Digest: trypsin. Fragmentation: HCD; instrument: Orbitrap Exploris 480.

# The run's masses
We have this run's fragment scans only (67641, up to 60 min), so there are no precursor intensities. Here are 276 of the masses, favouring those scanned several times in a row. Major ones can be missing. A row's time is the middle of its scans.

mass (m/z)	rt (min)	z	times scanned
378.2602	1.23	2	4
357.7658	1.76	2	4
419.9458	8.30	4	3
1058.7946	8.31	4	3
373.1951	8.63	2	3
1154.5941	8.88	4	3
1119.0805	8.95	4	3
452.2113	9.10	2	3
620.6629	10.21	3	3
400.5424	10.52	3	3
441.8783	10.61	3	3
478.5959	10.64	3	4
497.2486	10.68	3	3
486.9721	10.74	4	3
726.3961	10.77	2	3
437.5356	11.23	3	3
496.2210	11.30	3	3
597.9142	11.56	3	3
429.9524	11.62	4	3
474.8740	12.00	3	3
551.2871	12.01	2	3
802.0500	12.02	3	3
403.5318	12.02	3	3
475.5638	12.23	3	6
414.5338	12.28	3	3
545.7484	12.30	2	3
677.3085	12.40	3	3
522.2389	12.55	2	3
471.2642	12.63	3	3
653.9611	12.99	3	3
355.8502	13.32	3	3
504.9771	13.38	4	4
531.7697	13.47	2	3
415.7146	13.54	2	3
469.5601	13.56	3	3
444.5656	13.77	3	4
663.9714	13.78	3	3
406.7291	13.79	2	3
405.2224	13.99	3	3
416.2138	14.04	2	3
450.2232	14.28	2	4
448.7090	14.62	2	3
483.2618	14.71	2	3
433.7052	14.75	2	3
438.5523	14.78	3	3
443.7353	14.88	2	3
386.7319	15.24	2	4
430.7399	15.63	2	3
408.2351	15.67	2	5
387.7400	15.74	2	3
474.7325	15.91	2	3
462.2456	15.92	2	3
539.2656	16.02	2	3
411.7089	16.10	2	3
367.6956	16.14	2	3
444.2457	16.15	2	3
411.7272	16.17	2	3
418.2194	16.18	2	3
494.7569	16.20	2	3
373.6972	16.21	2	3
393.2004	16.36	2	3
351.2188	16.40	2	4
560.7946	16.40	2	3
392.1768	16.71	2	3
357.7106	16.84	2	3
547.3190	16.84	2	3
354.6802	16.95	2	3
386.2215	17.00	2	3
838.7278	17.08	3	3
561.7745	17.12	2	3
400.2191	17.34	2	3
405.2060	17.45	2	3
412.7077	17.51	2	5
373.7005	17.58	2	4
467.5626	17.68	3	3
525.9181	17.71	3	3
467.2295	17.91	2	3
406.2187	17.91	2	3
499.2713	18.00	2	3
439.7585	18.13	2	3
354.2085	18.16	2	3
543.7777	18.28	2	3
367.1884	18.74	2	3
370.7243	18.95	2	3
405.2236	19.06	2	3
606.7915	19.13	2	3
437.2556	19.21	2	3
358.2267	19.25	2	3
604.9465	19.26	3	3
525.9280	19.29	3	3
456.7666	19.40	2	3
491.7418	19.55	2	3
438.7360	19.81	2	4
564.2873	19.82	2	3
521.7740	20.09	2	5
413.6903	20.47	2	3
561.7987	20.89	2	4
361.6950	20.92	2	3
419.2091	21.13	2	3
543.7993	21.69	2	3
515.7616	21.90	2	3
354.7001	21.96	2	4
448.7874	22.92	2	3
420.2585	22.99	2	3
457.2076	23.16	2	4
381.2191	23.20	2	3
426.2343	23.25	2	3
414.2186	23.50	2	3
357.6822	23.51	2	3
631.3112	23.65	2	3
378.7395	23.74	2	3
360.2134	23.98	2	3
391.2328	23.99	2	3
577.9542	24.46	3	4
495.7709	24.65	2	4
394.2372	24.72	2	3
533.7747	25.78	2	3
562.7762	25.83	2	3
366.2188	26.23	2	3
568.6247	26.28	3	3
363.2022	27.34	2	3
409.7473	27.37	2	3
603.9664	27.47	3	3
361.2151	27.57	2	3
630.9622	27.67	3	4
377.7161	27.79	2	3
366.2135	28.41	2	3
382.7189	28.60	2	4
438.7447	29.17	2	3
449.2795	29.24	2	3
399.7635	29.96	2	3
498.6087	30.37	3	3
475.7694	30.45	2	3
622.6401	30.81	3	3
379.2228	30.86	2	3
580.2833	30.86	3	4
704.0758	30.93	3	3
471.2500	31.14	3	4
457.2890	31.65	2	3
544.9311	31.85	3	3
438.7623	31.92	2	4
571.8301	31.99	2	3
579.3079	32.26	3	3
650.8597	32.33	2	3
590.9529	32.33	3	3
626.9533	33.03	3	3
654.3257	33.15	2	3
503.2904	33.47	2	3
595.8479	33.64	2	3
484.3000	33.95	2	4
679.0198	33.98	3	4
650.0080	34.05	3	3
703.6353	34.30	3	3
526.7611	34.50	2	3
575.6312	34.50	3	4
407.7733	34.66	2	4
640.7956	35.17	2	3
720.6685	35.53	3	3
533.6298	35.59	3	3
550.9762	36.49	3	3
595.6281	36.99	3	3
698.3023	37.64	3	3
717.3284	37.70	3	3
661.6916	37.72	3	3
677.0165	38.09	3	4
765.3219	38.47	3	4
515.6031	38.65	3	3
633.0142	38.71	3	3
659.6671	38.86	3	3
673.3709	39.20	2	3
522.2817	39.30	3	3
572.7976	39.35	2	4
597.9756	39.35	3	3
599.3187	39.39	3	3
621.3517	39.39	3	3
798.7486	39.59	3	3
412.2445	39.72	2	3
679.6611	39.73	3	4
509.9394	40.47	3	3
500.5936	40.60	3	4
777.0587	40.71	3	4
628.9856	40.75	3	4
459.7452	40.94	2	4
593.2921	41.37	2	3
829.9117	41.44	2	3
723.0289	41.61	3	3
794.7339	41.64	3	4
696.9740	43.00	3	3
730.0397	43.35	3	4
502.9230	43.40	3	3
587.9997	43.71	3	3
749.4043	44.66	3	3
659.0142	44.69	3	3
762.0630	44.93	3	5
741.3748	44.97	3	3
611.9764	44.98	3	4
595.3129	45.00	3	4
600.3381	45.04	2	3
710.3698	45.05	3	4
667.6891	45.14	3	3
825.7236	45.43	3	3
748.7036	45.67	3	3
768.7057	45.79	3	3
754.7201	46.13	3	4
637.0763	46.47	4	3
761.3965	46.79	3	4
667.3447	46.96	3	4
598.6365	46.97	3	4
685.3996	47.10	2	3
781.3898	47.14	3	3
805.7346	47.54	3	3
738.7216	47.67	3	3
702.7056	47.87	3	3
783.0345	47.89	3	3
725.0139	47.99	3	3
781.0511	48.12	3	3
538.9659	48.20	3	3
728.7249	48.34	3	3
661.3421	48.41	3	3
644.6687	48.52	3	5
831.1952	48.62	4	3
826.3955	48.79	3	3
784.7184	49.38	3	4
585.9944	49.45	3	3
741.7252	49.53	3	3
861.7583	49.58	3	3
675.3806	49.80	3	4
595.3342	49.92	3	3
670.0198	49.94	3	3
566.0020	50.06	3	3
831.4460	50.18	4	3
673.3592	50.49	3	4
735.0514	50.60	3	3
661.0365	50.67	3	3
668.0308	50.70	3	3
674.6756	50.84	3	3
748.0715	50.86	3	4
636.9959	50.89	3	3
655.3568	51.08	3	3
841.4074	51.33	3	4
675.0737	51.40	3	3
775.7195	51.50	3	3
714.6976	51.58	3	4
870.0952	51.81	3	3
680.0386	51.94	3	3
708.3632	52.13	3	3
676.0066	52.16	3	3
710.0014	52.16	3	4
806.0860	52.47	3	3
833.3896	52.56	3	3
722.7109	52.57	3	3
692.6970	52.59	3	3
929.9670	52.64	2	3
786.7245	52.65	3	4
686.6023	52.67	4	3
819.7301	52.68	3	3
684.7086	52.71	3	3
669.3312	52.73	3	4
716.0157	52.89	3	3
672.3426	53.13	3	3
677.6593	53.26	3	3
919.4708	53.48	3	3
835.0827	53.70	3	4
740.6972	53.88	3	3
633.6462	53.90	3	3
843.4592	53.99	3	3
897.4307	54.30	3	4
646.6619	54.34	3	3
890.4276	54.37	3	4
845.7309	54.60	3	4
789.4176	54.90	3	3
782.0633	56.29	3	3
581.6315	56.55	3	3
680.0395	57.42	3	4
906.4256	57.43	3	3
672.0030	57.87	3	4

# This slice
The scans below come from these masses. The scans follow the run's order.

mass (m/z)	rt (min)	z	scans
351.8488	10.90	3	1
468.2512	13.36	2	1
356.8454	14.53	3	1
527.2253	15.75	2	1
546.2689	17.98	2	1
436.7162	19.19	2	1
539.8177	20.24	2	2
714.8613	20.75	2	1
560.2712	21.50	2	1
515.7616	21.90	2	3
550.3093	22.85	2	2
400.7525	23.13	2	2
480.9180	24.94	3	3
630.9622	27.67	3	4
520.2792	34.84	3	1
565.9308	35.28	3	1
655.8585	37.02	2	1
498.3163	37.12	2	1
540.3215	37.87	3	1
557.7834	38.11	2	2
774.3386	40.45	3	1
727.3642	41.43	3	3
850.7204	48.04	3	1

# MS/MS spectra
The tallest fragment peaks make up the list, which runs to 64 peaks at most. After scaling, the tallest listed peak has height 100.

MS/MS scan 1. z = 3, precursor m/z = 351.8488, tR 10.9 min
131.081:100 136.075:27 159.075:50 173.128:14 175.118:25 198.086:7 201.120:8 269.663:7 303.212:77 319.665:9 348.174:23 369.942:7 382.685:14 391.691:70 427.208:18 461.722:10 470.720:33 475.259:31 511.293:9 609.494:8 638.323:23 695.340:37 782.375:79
Peak identities:
y1 175.118
y2 303.212
y4 475.259
y5 638.323
y5 2+ 319.665
y6 695.340
y6 2+ 348.174
y7 782.375
y7 2+ 391.691
y8 2+ 427.208
y9 2+ 470.720
b2 201.120
y7-H2O 2+ 382.685
y9-H2O 2+ 461.722
a2 173.128
SA-CO internal 131.081
SA internal 159.075
immonium Y 136.075
Call: ISASGYGDKR (confident)

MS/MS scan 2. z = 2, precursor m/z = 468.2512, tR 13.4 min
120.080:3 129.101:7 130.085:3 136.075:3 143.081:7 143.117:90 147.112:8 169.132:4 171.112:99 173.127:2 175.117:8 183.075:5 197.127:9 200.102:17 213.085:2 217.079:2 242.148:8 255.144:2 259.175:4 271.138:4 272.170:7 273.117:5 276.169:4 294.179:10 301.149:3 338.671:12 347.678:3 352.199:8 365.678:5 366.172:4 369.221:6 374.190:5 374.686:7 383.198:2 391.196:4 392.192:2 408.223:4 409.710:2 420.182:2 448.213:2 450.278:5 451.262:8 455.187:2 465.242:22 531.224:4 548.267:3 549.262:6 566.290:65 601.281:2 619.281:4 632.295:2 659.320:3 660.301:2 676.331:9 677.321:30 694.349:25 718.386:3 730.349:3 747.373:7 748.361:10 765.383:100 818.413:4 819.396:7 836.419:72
Peak identities:
y1 147.112
y2 294.179
y3 408.223
y4 465.242
y5 566.290
y6 694.349
y6 2+ 347.678
y7 765.383
y7 2+ 383.198
y8 836.419
b2 171.112
b3 242.148
y1-H2O 129.101
y1-NH3 130.085
y2-H2O 276.169
y3-NH3 391.196
y4-NH3 448.213
y5-NH3 549.262
y6-H2O 676.331
y6-NH3 677.321
y6-H2O 2+ 338.671
y7-H2O 747.373
y7-NH3 748.361
y7-H2O 2+ 374.190
y7-NH3 2+ 374.686
y8-H2O 818.413
y8-NH3 819.396
y8-H2O 2+ 409.710
b4-H2O 352.199
a2 143.117
AA internal 143.081
AQ internal 200.102
AAQ internal 271.138
TGN internal 273.117
AQT internal 301.149
TGNF internal 420.182
immonium F 120.080
Call: VAAQTGNFK (confident)

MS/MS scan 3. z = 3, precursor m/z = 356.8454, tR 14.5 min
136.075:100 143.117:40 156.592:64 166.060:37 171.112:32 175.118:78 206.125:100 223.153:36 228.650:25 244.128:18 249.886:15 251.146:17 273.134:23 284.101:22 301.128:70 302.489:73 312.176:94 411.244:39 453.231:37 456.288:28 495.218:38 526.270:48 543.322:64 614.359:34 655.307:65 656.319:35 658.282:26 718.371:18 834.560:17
Peak identities:
y1 175.118
y2 312.176
y2 2+ 156.592
y3 411.244
y3 2+ 206.125
y4 526.270
y5 655.307
y7 2+ 453.231
y7 3+ 302.489
b2 301.128
b5 658.282
a2 273.134
HIED internal 495.218
immonium Y 136.075
Call: YHIEDVHR (confident)

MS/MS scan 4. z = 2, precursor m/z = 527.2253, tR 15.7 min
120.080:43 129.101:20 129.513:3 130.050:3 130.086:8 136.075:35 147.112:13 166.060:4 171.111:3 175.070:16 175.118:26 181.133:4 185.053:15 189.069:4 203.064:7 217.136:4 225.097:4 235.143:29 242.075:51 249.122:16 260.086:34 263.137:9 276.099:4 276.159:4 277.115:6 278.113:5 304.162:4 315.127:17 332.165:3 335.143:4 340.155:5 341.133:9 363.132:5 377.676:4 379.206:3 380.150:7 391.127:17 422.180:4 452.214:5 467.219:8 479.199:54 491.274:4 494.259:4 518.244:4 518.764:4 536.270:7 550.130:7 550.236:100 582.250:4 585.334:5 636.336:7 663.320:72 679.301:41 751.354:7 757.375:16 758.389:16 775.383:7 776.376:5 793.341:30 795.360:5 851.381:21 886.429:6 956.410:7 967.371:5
Peak identities:
y1 175.118
y3 422.180
y4 479.199
y5 550.236
y6 663.320
y6 2+ 332.165
y8 851.381
b2 203.064
b3 260.086
b4 391.127
b2-H2O 185.053
b3-H2O 242.075
a2 175.070
a4 363.132
GM internal 189.069
SGM internal 276.099
Call: DSGMLAGSC[Carbamidomethyl]R (confident)

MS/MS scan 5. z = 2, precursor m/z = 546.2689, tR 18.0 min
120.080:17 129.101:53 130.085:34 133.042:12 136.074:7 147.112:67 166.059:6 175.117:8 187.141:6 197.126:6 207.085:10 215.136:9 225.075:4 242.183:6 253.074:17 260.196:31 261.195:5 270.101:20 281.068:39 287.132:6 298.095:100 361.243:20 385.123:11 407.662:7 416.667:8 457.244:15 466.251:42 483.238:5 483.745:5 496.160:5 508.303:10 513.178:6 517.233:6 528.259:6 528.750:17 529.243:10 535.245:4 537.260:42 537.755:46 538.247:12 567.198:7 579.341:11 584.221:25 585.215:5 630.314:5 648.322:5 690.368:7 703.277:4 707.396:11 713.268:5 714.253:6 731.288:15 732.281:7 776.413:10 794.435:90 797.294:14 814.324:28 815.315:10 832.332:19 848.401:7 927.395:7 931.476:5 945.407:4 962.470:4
Peak identities:
y1 147.112
y2 260.196
y3 361.243
y4 508.303
y5 579.341
y6 707.396
y7 794.435
y8 931.476
y8 2+ 466.251
b2 298.095
b3 385.123
b4 513.178
b5 584.221
b6 731.288
b7 832.332
b7 2+ 416.667
b8 945.407
y1-H2O 129.101
y1-NH3 130.085
y2-H2O 242.183
y6-NH3 690.368
y7-H2O 776.413
y8-H2O 2+ 457.244
b4-NH3 496.160
b5-NH3 567.198
b6-H2O 713.268
b6-NH3 714.253
b7-H2O 814.324
b7-NH3 815.315
b7-H2O 2+ 407.662
b8-H2O 927.395
a1 133.042
a2 270.101
p-H2O 2+ 537.260
p-NH3 2+ 537.755
TL-CO internal 187.141
TL-H2O internal 197.126
TL internal 215.136
SQA internal 287.132
immonium F 120.080
Call: C[Carbamidomethyl]HSQAFTLK (confident)

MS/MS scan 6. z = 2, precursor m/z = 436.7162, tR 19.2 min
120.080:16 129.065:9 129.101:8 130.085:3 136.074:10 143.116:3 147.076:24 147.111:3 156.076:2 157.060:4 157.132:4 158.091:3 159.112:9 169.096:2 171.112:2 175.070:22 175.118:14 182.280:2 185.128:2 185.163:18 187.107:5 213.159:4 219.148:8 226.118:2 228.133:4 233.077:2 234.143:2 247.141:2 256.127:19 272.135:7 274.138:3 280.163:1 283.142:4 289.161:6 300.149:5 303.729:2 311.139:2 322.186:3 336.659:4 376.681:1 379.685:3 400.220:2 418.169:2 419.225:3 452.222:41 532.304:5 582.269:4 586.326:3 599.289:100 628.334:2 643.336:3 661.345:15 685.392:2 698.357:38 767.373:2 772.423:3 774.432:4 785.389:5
Peak identities:
y1 175.118
y2 289.161
y3 452.222
y4 599.289
y4 2+ 300.149
y5 698.357
y6 785.389
b2 175.070
b3 274.138
y1-NH3 158.091
y2-NH3 272.135
y4-NH3 582.269
y6-H2O 767.373
b2-H2O 157.060
b3-H2O 256.127
a2 147.076
SV-CO internal 159.112
SV-H2O internal 169.096
SV internal 187.107
VF-CO internal 219.148
VF internal 247.141
FY-CO internal 283.142
FY internal 311.139
immonium F 120.080
immonium Y 136.074
Call: SSVFYNR (confident)

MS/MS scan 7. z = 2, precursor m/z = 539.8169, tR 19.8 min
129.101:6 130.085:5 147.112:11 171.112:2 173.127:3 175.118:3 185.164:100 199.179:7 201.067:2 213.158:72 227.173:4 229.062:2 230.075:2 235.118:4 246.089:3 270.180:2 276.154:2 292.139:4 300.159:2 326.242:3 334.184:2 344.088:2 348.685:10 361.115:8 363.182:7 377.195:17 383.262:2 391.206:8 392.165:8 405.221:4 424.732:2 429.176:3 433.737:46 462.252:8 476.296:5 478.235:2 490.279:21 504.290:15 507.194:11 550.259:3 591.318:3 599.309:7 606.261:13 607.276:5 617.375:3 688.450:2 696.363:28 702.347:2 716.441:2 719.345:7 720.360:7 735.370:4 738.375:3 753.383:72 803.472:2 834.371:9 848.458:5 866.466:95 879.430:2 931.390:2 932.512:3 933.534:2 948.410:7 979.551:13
Peak identities:
y1 147.112
y2 276.154
y3 363.182
y4 462.252
y5 599.309
y5 2+ 300.159
y6 696.363
y6 2+ 348.685
y7 753.383
y7 2+ 377.195
y8 866.466
y8 2+ 433.737
y9 979.551
y9 2+ 490.279
b2 213.158
b3 326.242
b4 383.262
b6 617.375
b7 716.441
b8 803.472
b9 932.512
y1-H2O 129.101
y1-NH3 130.085
y7-H2O 735.370
y8-H2O 848.458
y8-H2O 2+ 424.732
a2 185.164
a7 688.450
LG internal 171.112
LL-CO internal 199.179
LL internal 227.173
PH internal 235.118
GPH internal 292.139
PHV internal 334.184
GPHV internal 391.206
LGPH internal 405.221
PHVSE internal 550.259
Call: VLLGPHVSEK (confident)

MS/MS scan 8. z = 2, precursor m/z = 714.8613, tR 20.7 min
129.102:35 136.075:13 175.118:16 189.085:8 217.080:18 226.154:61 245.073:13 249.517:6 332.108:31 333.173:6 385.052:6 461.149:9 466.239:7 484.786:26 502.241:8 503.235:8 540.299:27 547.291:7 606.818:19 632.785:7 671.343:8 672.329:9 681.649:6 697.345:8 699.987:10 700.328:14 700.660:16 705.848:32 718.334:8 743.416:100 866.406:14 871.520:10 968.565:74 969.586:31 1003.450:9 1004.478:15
Peak identities:
y1 175.118
y4 547.291
y6 743.416
y7 871.520
y8 968.565
y8 2+ 484.786
y10 2+ 606.818
y11 2+ 671.343
b2 217.080
b3 332.108
b4 461.149
y9-H2O 2+ 540.299
a2 189.085
p-H2O 2+ 705.848
PK internal 226.154
ED internal 245.073
Call: SEDEPKPVLMQR (confident)

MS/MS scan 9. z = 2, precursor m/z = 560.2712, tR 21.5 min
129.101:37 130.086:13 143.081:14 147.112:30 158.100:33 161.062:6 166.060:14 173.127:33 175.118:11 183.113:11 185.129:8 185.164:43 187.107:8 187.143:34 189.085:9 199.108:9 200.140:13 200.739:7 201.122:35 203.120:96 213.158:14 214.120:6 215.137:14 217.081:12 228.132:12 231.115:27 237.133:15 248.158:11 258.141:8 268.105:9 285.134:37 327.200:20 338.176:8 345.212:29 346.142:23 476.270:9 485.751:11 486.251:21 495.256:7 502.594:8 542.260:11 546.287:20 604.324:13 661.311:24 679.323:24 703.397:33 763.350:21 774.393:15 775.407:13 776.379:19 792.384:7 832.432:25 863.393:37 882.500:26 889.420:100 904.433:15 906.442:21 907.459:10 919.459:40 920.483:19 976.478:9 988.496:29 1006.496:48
Peak identities:
y1 147.112
y2 248.158
y3 345.212
y5 546.287
y6 661.311
y7 774.393
y8 889.420
y9 988.496
b2 231.115
b3 346.142
y1-H2O 129.101
y1-NH3 130.086
y3-H2O 327.200
y9-H2O 2+ 485.751
a2 203.120
Call: MVDLDSNPTK (confident)

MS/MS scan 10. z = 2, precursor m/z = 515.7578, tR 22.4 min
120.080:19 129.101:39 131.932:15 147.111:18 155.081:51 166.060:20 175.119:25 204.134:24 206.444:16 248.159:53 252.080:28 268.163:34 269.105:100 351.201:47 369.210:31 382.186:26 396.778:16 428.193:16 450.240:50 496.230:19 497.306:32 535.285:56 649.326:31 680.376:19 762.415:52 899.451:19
Peak identities:
y1 147.111
y2 204.134
y3 351.201
y5 535.285
y6 649.326
y7 762.415
y8 2+ 450.240
b2 269.105
b3 382.186
b4 496.230
y1-H2O 129.101
immonium F 120.080
Call: MHLNPSFGK (probable)

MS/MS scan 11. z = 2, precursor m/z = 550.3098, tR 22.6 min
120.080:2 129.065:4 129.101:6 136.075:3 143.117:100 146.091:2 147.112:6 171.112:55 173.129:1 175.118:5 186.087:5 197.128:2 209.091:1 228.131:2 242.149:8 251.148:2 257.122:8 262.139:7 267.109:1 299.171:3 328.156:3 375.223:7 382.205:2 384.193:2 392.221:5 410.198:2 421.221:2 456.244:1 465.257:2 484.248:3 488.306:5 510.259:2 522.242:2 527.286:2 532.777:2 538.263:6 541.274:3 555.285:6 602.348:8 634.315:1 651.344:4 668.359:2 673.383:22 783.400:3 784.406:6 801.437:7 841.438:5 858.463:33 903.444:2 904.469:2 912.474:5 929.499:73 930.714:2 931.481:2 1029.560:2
Peak identities:
y1 147.112
y2 262.139
y3 375.223
y4 488.306
y5 602.348
y6 673.383
y7 801.437
y8 858.463
y9 929.499
y9 2+ 465.257
b2 171.112
b3 242.149
b4 299.171
y1-H2O 129.101
y7-H2O 2+ 392.221
y8-NH3 841.438
y8-NH3 2+ 421.221
y9-NH3 912.474
y9-H2O 2+ 456.244
b5-NH3 410.198
a2 143.117
AG internal 129.065
GQ internal 186.087
NL internal 228.131
AGQ internal 257.122
Call: AVAGQANLLDK (confident)

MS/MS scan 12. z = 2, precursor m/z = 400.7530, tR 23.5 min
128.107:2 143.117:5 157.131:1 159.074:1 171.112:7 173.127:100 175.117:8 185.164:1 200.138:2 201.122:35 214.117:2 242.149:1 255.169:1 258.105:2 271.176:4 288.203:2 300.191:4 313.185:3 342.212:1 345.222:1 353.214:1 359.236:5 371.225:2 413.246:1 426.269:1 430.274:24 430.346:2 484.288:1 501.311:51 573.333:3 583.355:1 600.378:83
Peak identities:
y1 175.117
y2 288.203
y3 359.236
y4 430.274
y5 501.311
y6 600.378
b2 201.122
b3 300.191
b4 371.225
y2-NH3 271.176
y3-NH3 342.212
y4-NH3 413.246
y5-NH3 484.288
y6-NH3 583.355
b4-H2O 353.214
a2 173.127
VA-CO internal 143.117
VA internal 171.112
AAA internal 214.117
VAA internal 242.149
VAAA internal 313.185
Call: SIVAAAIR (confident)

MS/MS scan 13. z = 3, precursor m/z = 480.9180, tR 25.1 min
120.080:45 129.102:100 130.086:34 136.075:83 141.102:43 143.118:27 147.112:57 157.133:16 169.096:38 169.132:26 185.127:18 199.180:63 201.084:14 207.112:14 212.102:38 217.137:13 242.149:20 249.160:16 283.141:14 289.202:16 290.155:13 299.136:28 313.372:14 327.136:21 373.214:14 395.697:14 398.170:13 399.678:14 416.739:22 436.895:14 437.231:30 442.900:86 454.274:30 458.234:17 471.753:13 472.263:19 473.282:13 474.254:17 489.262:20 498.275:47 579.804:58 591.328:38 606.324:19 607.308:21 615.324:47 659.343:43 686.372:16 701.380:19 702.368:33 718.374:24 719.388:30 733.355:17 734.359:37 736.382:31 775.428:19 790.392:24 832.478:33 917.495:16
Peak identities:
y1 147.112
y4 454.274
y5 591.328
y6 719.388
y7 832.478
y7 2+ 416.739
y8 2+ 498.275
y9 2+ 579.804
y10 2+ 615.324
y11 3+ 442.900
b3 212.102
b4 283.141
y1-H2O 129.102
y1-NH3 130.086
y6-NH3 702.368
AYY internal 398.170
immonium Y 136.075
Call: GGPAYYIQHGLHK (confident)

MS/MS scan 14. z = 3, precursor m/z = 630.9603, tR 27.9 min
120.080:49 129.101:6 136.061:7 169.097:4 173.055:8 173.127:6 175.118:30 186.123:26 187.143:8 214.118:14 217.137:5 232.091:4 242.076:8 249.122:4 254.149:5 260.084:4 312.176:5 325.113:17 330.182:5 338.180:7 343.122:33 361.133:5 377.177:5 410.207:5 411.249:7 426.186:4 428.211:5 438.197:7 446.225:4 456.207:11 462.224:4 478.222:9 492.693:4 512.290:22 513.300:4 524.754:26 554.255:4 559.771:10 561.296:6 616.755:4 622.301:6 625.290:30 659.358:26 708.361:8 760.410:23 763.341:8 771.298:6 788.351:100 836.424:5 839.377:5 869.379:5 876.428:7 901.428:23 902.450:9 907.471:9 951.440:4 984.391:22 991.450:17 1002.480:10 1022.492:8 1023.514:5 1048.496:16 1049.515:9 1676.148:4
Peak identities:
y1 175.118
y2 312.176
y3 411.249
y4 512.290
y5 659.358
y5 2+ 330.182
y6 760.410
y7 907.471
y8 1022.492
y14 2+ 839.377
b2 214.118
b8 869.379
b9 984.391
b9 2+ 492.693
b11 2+ 616.755
b8-H2O 2+ 426.186
a2 186.123
p-NH3 3+ 625.290
TVH internal 338.180
immonium F 120.080
Call: NVSHDNTTDFTFTVHR (confident)

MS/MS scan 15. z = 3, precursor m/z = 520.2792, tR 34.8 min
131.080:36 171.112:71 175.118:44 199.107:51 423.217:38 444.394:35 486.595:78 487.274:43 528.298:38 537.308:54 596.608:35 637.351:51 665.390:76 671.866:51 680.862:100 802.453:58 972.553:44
Peak identities:
y1 175.118
y5 665.390
y6 802.453
y8 972.553
y9 2+ 537.308
y11 2+ 637.351
y12 2+ 680.862
y13 3+ 486.595
b2 199.107
y9-H2O 2+ 528.298
y12-H2O 2+ 671.866
a2 171.112
Call: TPSAETGLHTLIYR (confident)

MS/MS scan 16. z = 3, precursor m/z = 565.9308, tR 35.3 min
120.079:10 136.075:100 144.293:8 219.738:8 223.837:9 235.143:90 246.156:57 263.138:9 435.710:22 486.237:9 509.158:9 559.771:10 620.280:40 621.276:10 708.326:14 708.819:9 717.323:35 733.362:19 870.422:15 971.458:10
Peak identities:
y2 246.156
y6 620.280
y7 733.362
y8 870.422
y8 2+ 435.710
y9 971.458
y9 2+ 486.237
y10 2+ 559.771
y13 2+ 717.323
b2 263.138
y13-H2O 2+ 708.326
y13-NH3 2+ 708.819
a2 235.143
immonium F 120.079
immonium Y 136.075
Call: YVEADFTHIGAMDAR (confident)

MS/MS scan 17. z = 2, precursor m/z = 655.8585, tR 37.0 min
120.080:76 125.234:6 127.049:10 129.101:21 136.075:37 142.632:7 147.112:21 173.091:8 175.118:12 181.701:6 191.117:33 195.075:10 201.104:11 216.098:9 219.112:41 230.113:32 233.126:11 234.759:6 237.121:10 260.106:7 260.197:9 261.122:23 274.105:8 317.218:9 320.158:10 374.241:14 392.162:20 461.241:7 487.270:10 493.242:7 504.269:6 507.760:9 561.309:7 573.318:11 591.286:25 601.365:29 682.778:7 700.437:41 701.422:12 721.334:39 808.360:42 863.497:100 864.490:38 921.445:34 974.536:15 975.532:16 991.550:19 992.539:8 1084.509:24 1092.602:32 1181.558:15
Peak identities:
y1 147.112
y2 260.197
y3 317.218
y4 374.241
y6 601.365
y7 700.437
y8 863.497
y9 991.550
y10 1092.602
b2 219.112
b3 320.158
y1-H2O 129.101
y9-NH3 974.536
y11-H2O 2+ 573.318
b2-H2O 201.104
a2 191.117
AT internal 173.091
TQ internal 230.113
immonium F 120.080
immonium Y 136.075
y9-NH3 M+1 975.532
Call: FATQYVNLGGIK (confident)

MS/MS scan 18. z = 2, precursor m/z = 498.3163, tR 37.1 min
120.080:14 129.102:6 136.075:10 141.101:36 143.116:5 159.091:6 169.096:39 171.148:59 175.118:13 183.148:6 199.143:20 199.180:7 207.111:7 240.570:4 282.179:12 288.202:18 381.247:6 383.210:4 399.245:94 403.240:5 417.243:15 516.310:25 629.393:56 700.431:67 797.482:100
Peak identities:
y1 175.118
y2 288.202
y3 417.243
y4 516.310
y5 629.393
y6 700.431
y7 797.482
y7 2+ 399.245
b2 199.143
a2 171.148
PA-CO internal 141.101
PA internal 169.096
PAL internal 282.179
VPAL internal 381.247
Call: VVPALVELR (confident)

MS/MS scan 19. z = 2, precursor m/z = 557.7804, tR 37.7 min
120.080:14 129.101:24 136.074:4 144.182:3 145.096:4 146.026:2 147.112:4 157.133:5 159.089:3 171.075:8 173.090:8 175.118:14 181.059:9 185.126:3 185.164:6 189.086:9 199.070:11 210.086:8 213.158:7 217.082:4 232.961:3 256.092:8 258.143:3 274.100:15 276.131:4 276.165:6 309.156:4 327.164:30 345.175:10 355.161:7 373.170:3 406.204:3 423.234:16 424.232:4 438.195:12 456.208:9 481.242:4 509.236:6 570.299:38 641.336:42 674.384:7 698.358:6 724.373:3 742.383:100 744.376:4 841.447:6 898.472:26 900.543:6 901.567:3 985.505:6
Peak identities:
y1 175.118
y2 276.165
y3 423.234
y4 570.299
y5 641.336
y6 742.383
y7 841.447
y8 898.472
y9 985.505
b2 217.082
b3 274.100
b4 373.170
y3-NH3 406.204
y6-H2O 724.373
b2-H2O 199.070
b3-H2O 256.092
b4-H2O 355.161
b5-H2O 456.208
a2 189.086
a4 345.175
TA-CO internal 145.096
TA internal 173.090
GVT internal 258.143
immonium F 120.080
Call: ESGVTAFFTR (confident)

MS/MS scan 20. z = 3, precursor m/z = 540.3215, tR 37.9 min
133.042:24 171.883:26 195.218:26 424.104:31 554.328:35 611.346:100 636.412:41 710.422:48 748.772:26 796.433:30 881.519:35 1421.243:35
Peak identities:
y6 554.328
y7 611.346
y8 710.422
b6 636.412
immonium C(cam) 133.042
Call: IRGPVLC[Carbamidomethyl]LVGPPGVGK (probable)

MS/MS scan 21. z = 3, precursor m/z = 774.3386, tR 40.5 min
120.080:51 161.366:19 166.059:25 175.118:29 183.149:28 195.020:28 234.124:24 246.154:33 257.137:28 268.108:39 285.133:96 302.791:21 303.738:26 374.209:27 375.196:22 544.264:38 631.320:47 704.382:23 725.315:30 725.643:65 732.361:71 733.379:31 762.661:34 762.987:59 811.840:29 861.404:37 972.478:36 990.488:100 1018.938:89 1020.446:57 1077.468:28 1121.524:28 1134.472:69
Peak identities:
y1 175.118
y2 246.154
y3 375.196
y10 1134.472
y14 2+ 811.840
y18 2+ 1018.938
y19 3+ 725.315
b2 285.133
a2 257.137
immonium F 120.080
y19 3+ M+1 725.643
Call: FHGEDLFFGHGTDNAWDEAR (probable)

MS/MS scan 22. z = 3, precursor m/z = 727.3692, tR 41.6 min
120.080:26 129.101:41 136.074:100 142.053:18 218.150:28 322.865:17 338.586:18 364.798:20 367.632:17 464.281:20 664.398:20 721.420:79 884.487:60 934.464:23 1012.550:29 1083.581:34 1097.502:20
Peak identities:
y2 218.150
y4 464.281
y6 664.398
y7 721.420
y8 884.487
y9 1012.550
y10 1083.581
b9 934.464
y1-H2O 129.101
immonium F 120.080
immonium Y 136.074
Call: LKNEFGGSTYAQYGSLFVAK (probable)

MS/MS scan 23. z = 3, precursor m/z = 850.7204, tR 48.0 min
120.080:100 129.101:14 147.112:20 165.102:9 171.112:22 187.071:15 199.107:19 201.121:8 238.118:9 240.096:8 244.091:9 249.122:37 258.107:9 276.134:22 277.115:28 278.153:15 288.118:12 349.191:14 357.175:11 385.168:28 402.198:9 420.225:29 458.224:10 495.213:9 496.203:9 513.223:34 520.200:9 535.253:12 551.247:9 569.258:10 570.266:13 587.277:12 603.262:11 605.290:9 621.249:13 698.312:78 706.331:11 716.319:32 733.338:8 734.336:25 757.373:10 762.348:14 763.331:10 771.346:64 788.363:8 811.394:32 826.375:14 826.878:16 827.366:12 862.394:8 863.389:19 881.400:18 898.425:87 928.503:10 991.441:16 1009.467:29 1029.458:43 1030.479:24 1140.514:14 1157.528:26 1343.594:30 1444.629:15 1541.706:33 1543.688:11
Peak identities:
y1 147.112
y2 278.153
y3 349.191
y4 420.225
y5 535.253
y6 698.312
y7 811.394
y8 898.425
y9 1029.458
y10 1157.528
y12 1343.594
y13 1444.629
y14 1541.706
y14 2+ 771.346
b2 277.115
b5 520.200
b6 621.249
b7 734.336
b8 881.400
b9 1009.467
y1-H2O 129.101
y10-NH3 1140.514
y10-H2O 2+ 570.266
y14-H2O 2+ 762.348
y15-H2O 2+ 826.375
y15-NH3 2+ 826.878
b7-H2O 716.319
b8-H2O 863.389
b9-H2O 991.441
a2 249.122
PT-CO internal 171.112
EG internal 187.071
PT internal 199.107
SI internal 201.121
EQ-H2O internal 240.096
EGG internal 244.091
EQ internal 258.107
FQ internal 276.134
GET internal 288.118
PTGE internal 385.168
immonium F 120.080
Call: FEGGETLFQPTGEQMSIYDAAMK (confident)

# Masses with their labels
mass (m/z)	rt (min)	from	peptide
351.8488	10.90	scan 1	ISASGYGDKR
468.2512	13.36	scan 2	VAAQTGNFK
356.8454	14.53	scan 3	YHIEDVHR
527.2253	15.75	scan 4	DSGMLAGSC[Carbamidomethyl]R
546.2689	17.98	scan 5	C[Carbamidomethyl]HSQAFTLK
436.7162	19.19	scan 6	SSVFYNR
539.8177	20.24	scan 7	VLLGPHVSEK
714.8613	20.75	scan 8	SEDEPKPVLMQR
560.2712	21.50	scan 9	MVDLDSNPTK
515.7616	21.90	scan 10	MHLNPSFGK
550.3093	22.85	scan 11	AVAGQANLLDK
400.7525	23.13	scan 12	SIVAAAIR
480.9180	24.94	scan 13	GGPAYYIQHGLHK
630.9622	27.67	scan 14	NVSHDNTTDFTFTVHR
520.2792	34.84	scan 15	TPSAETGLHTLIYR
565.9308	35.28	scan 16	YVEADFTHIGAMDAR
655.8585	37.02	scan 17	FATQYVNLGGIK
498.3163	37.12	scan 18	VVPALVELR
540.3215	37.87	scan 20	IRGPVLC[Carbamidomethyl]LVGPPGVGK
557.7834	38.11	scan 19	ESGVTAFFTR
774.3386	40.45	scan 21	FHGEDLFFGHGTDNAWDEAR
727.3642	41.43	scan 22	LKNEFGGSTYAQYGSLFVAK
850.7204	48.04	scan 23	FEGGETLFQPTGEQMSIYDAAMK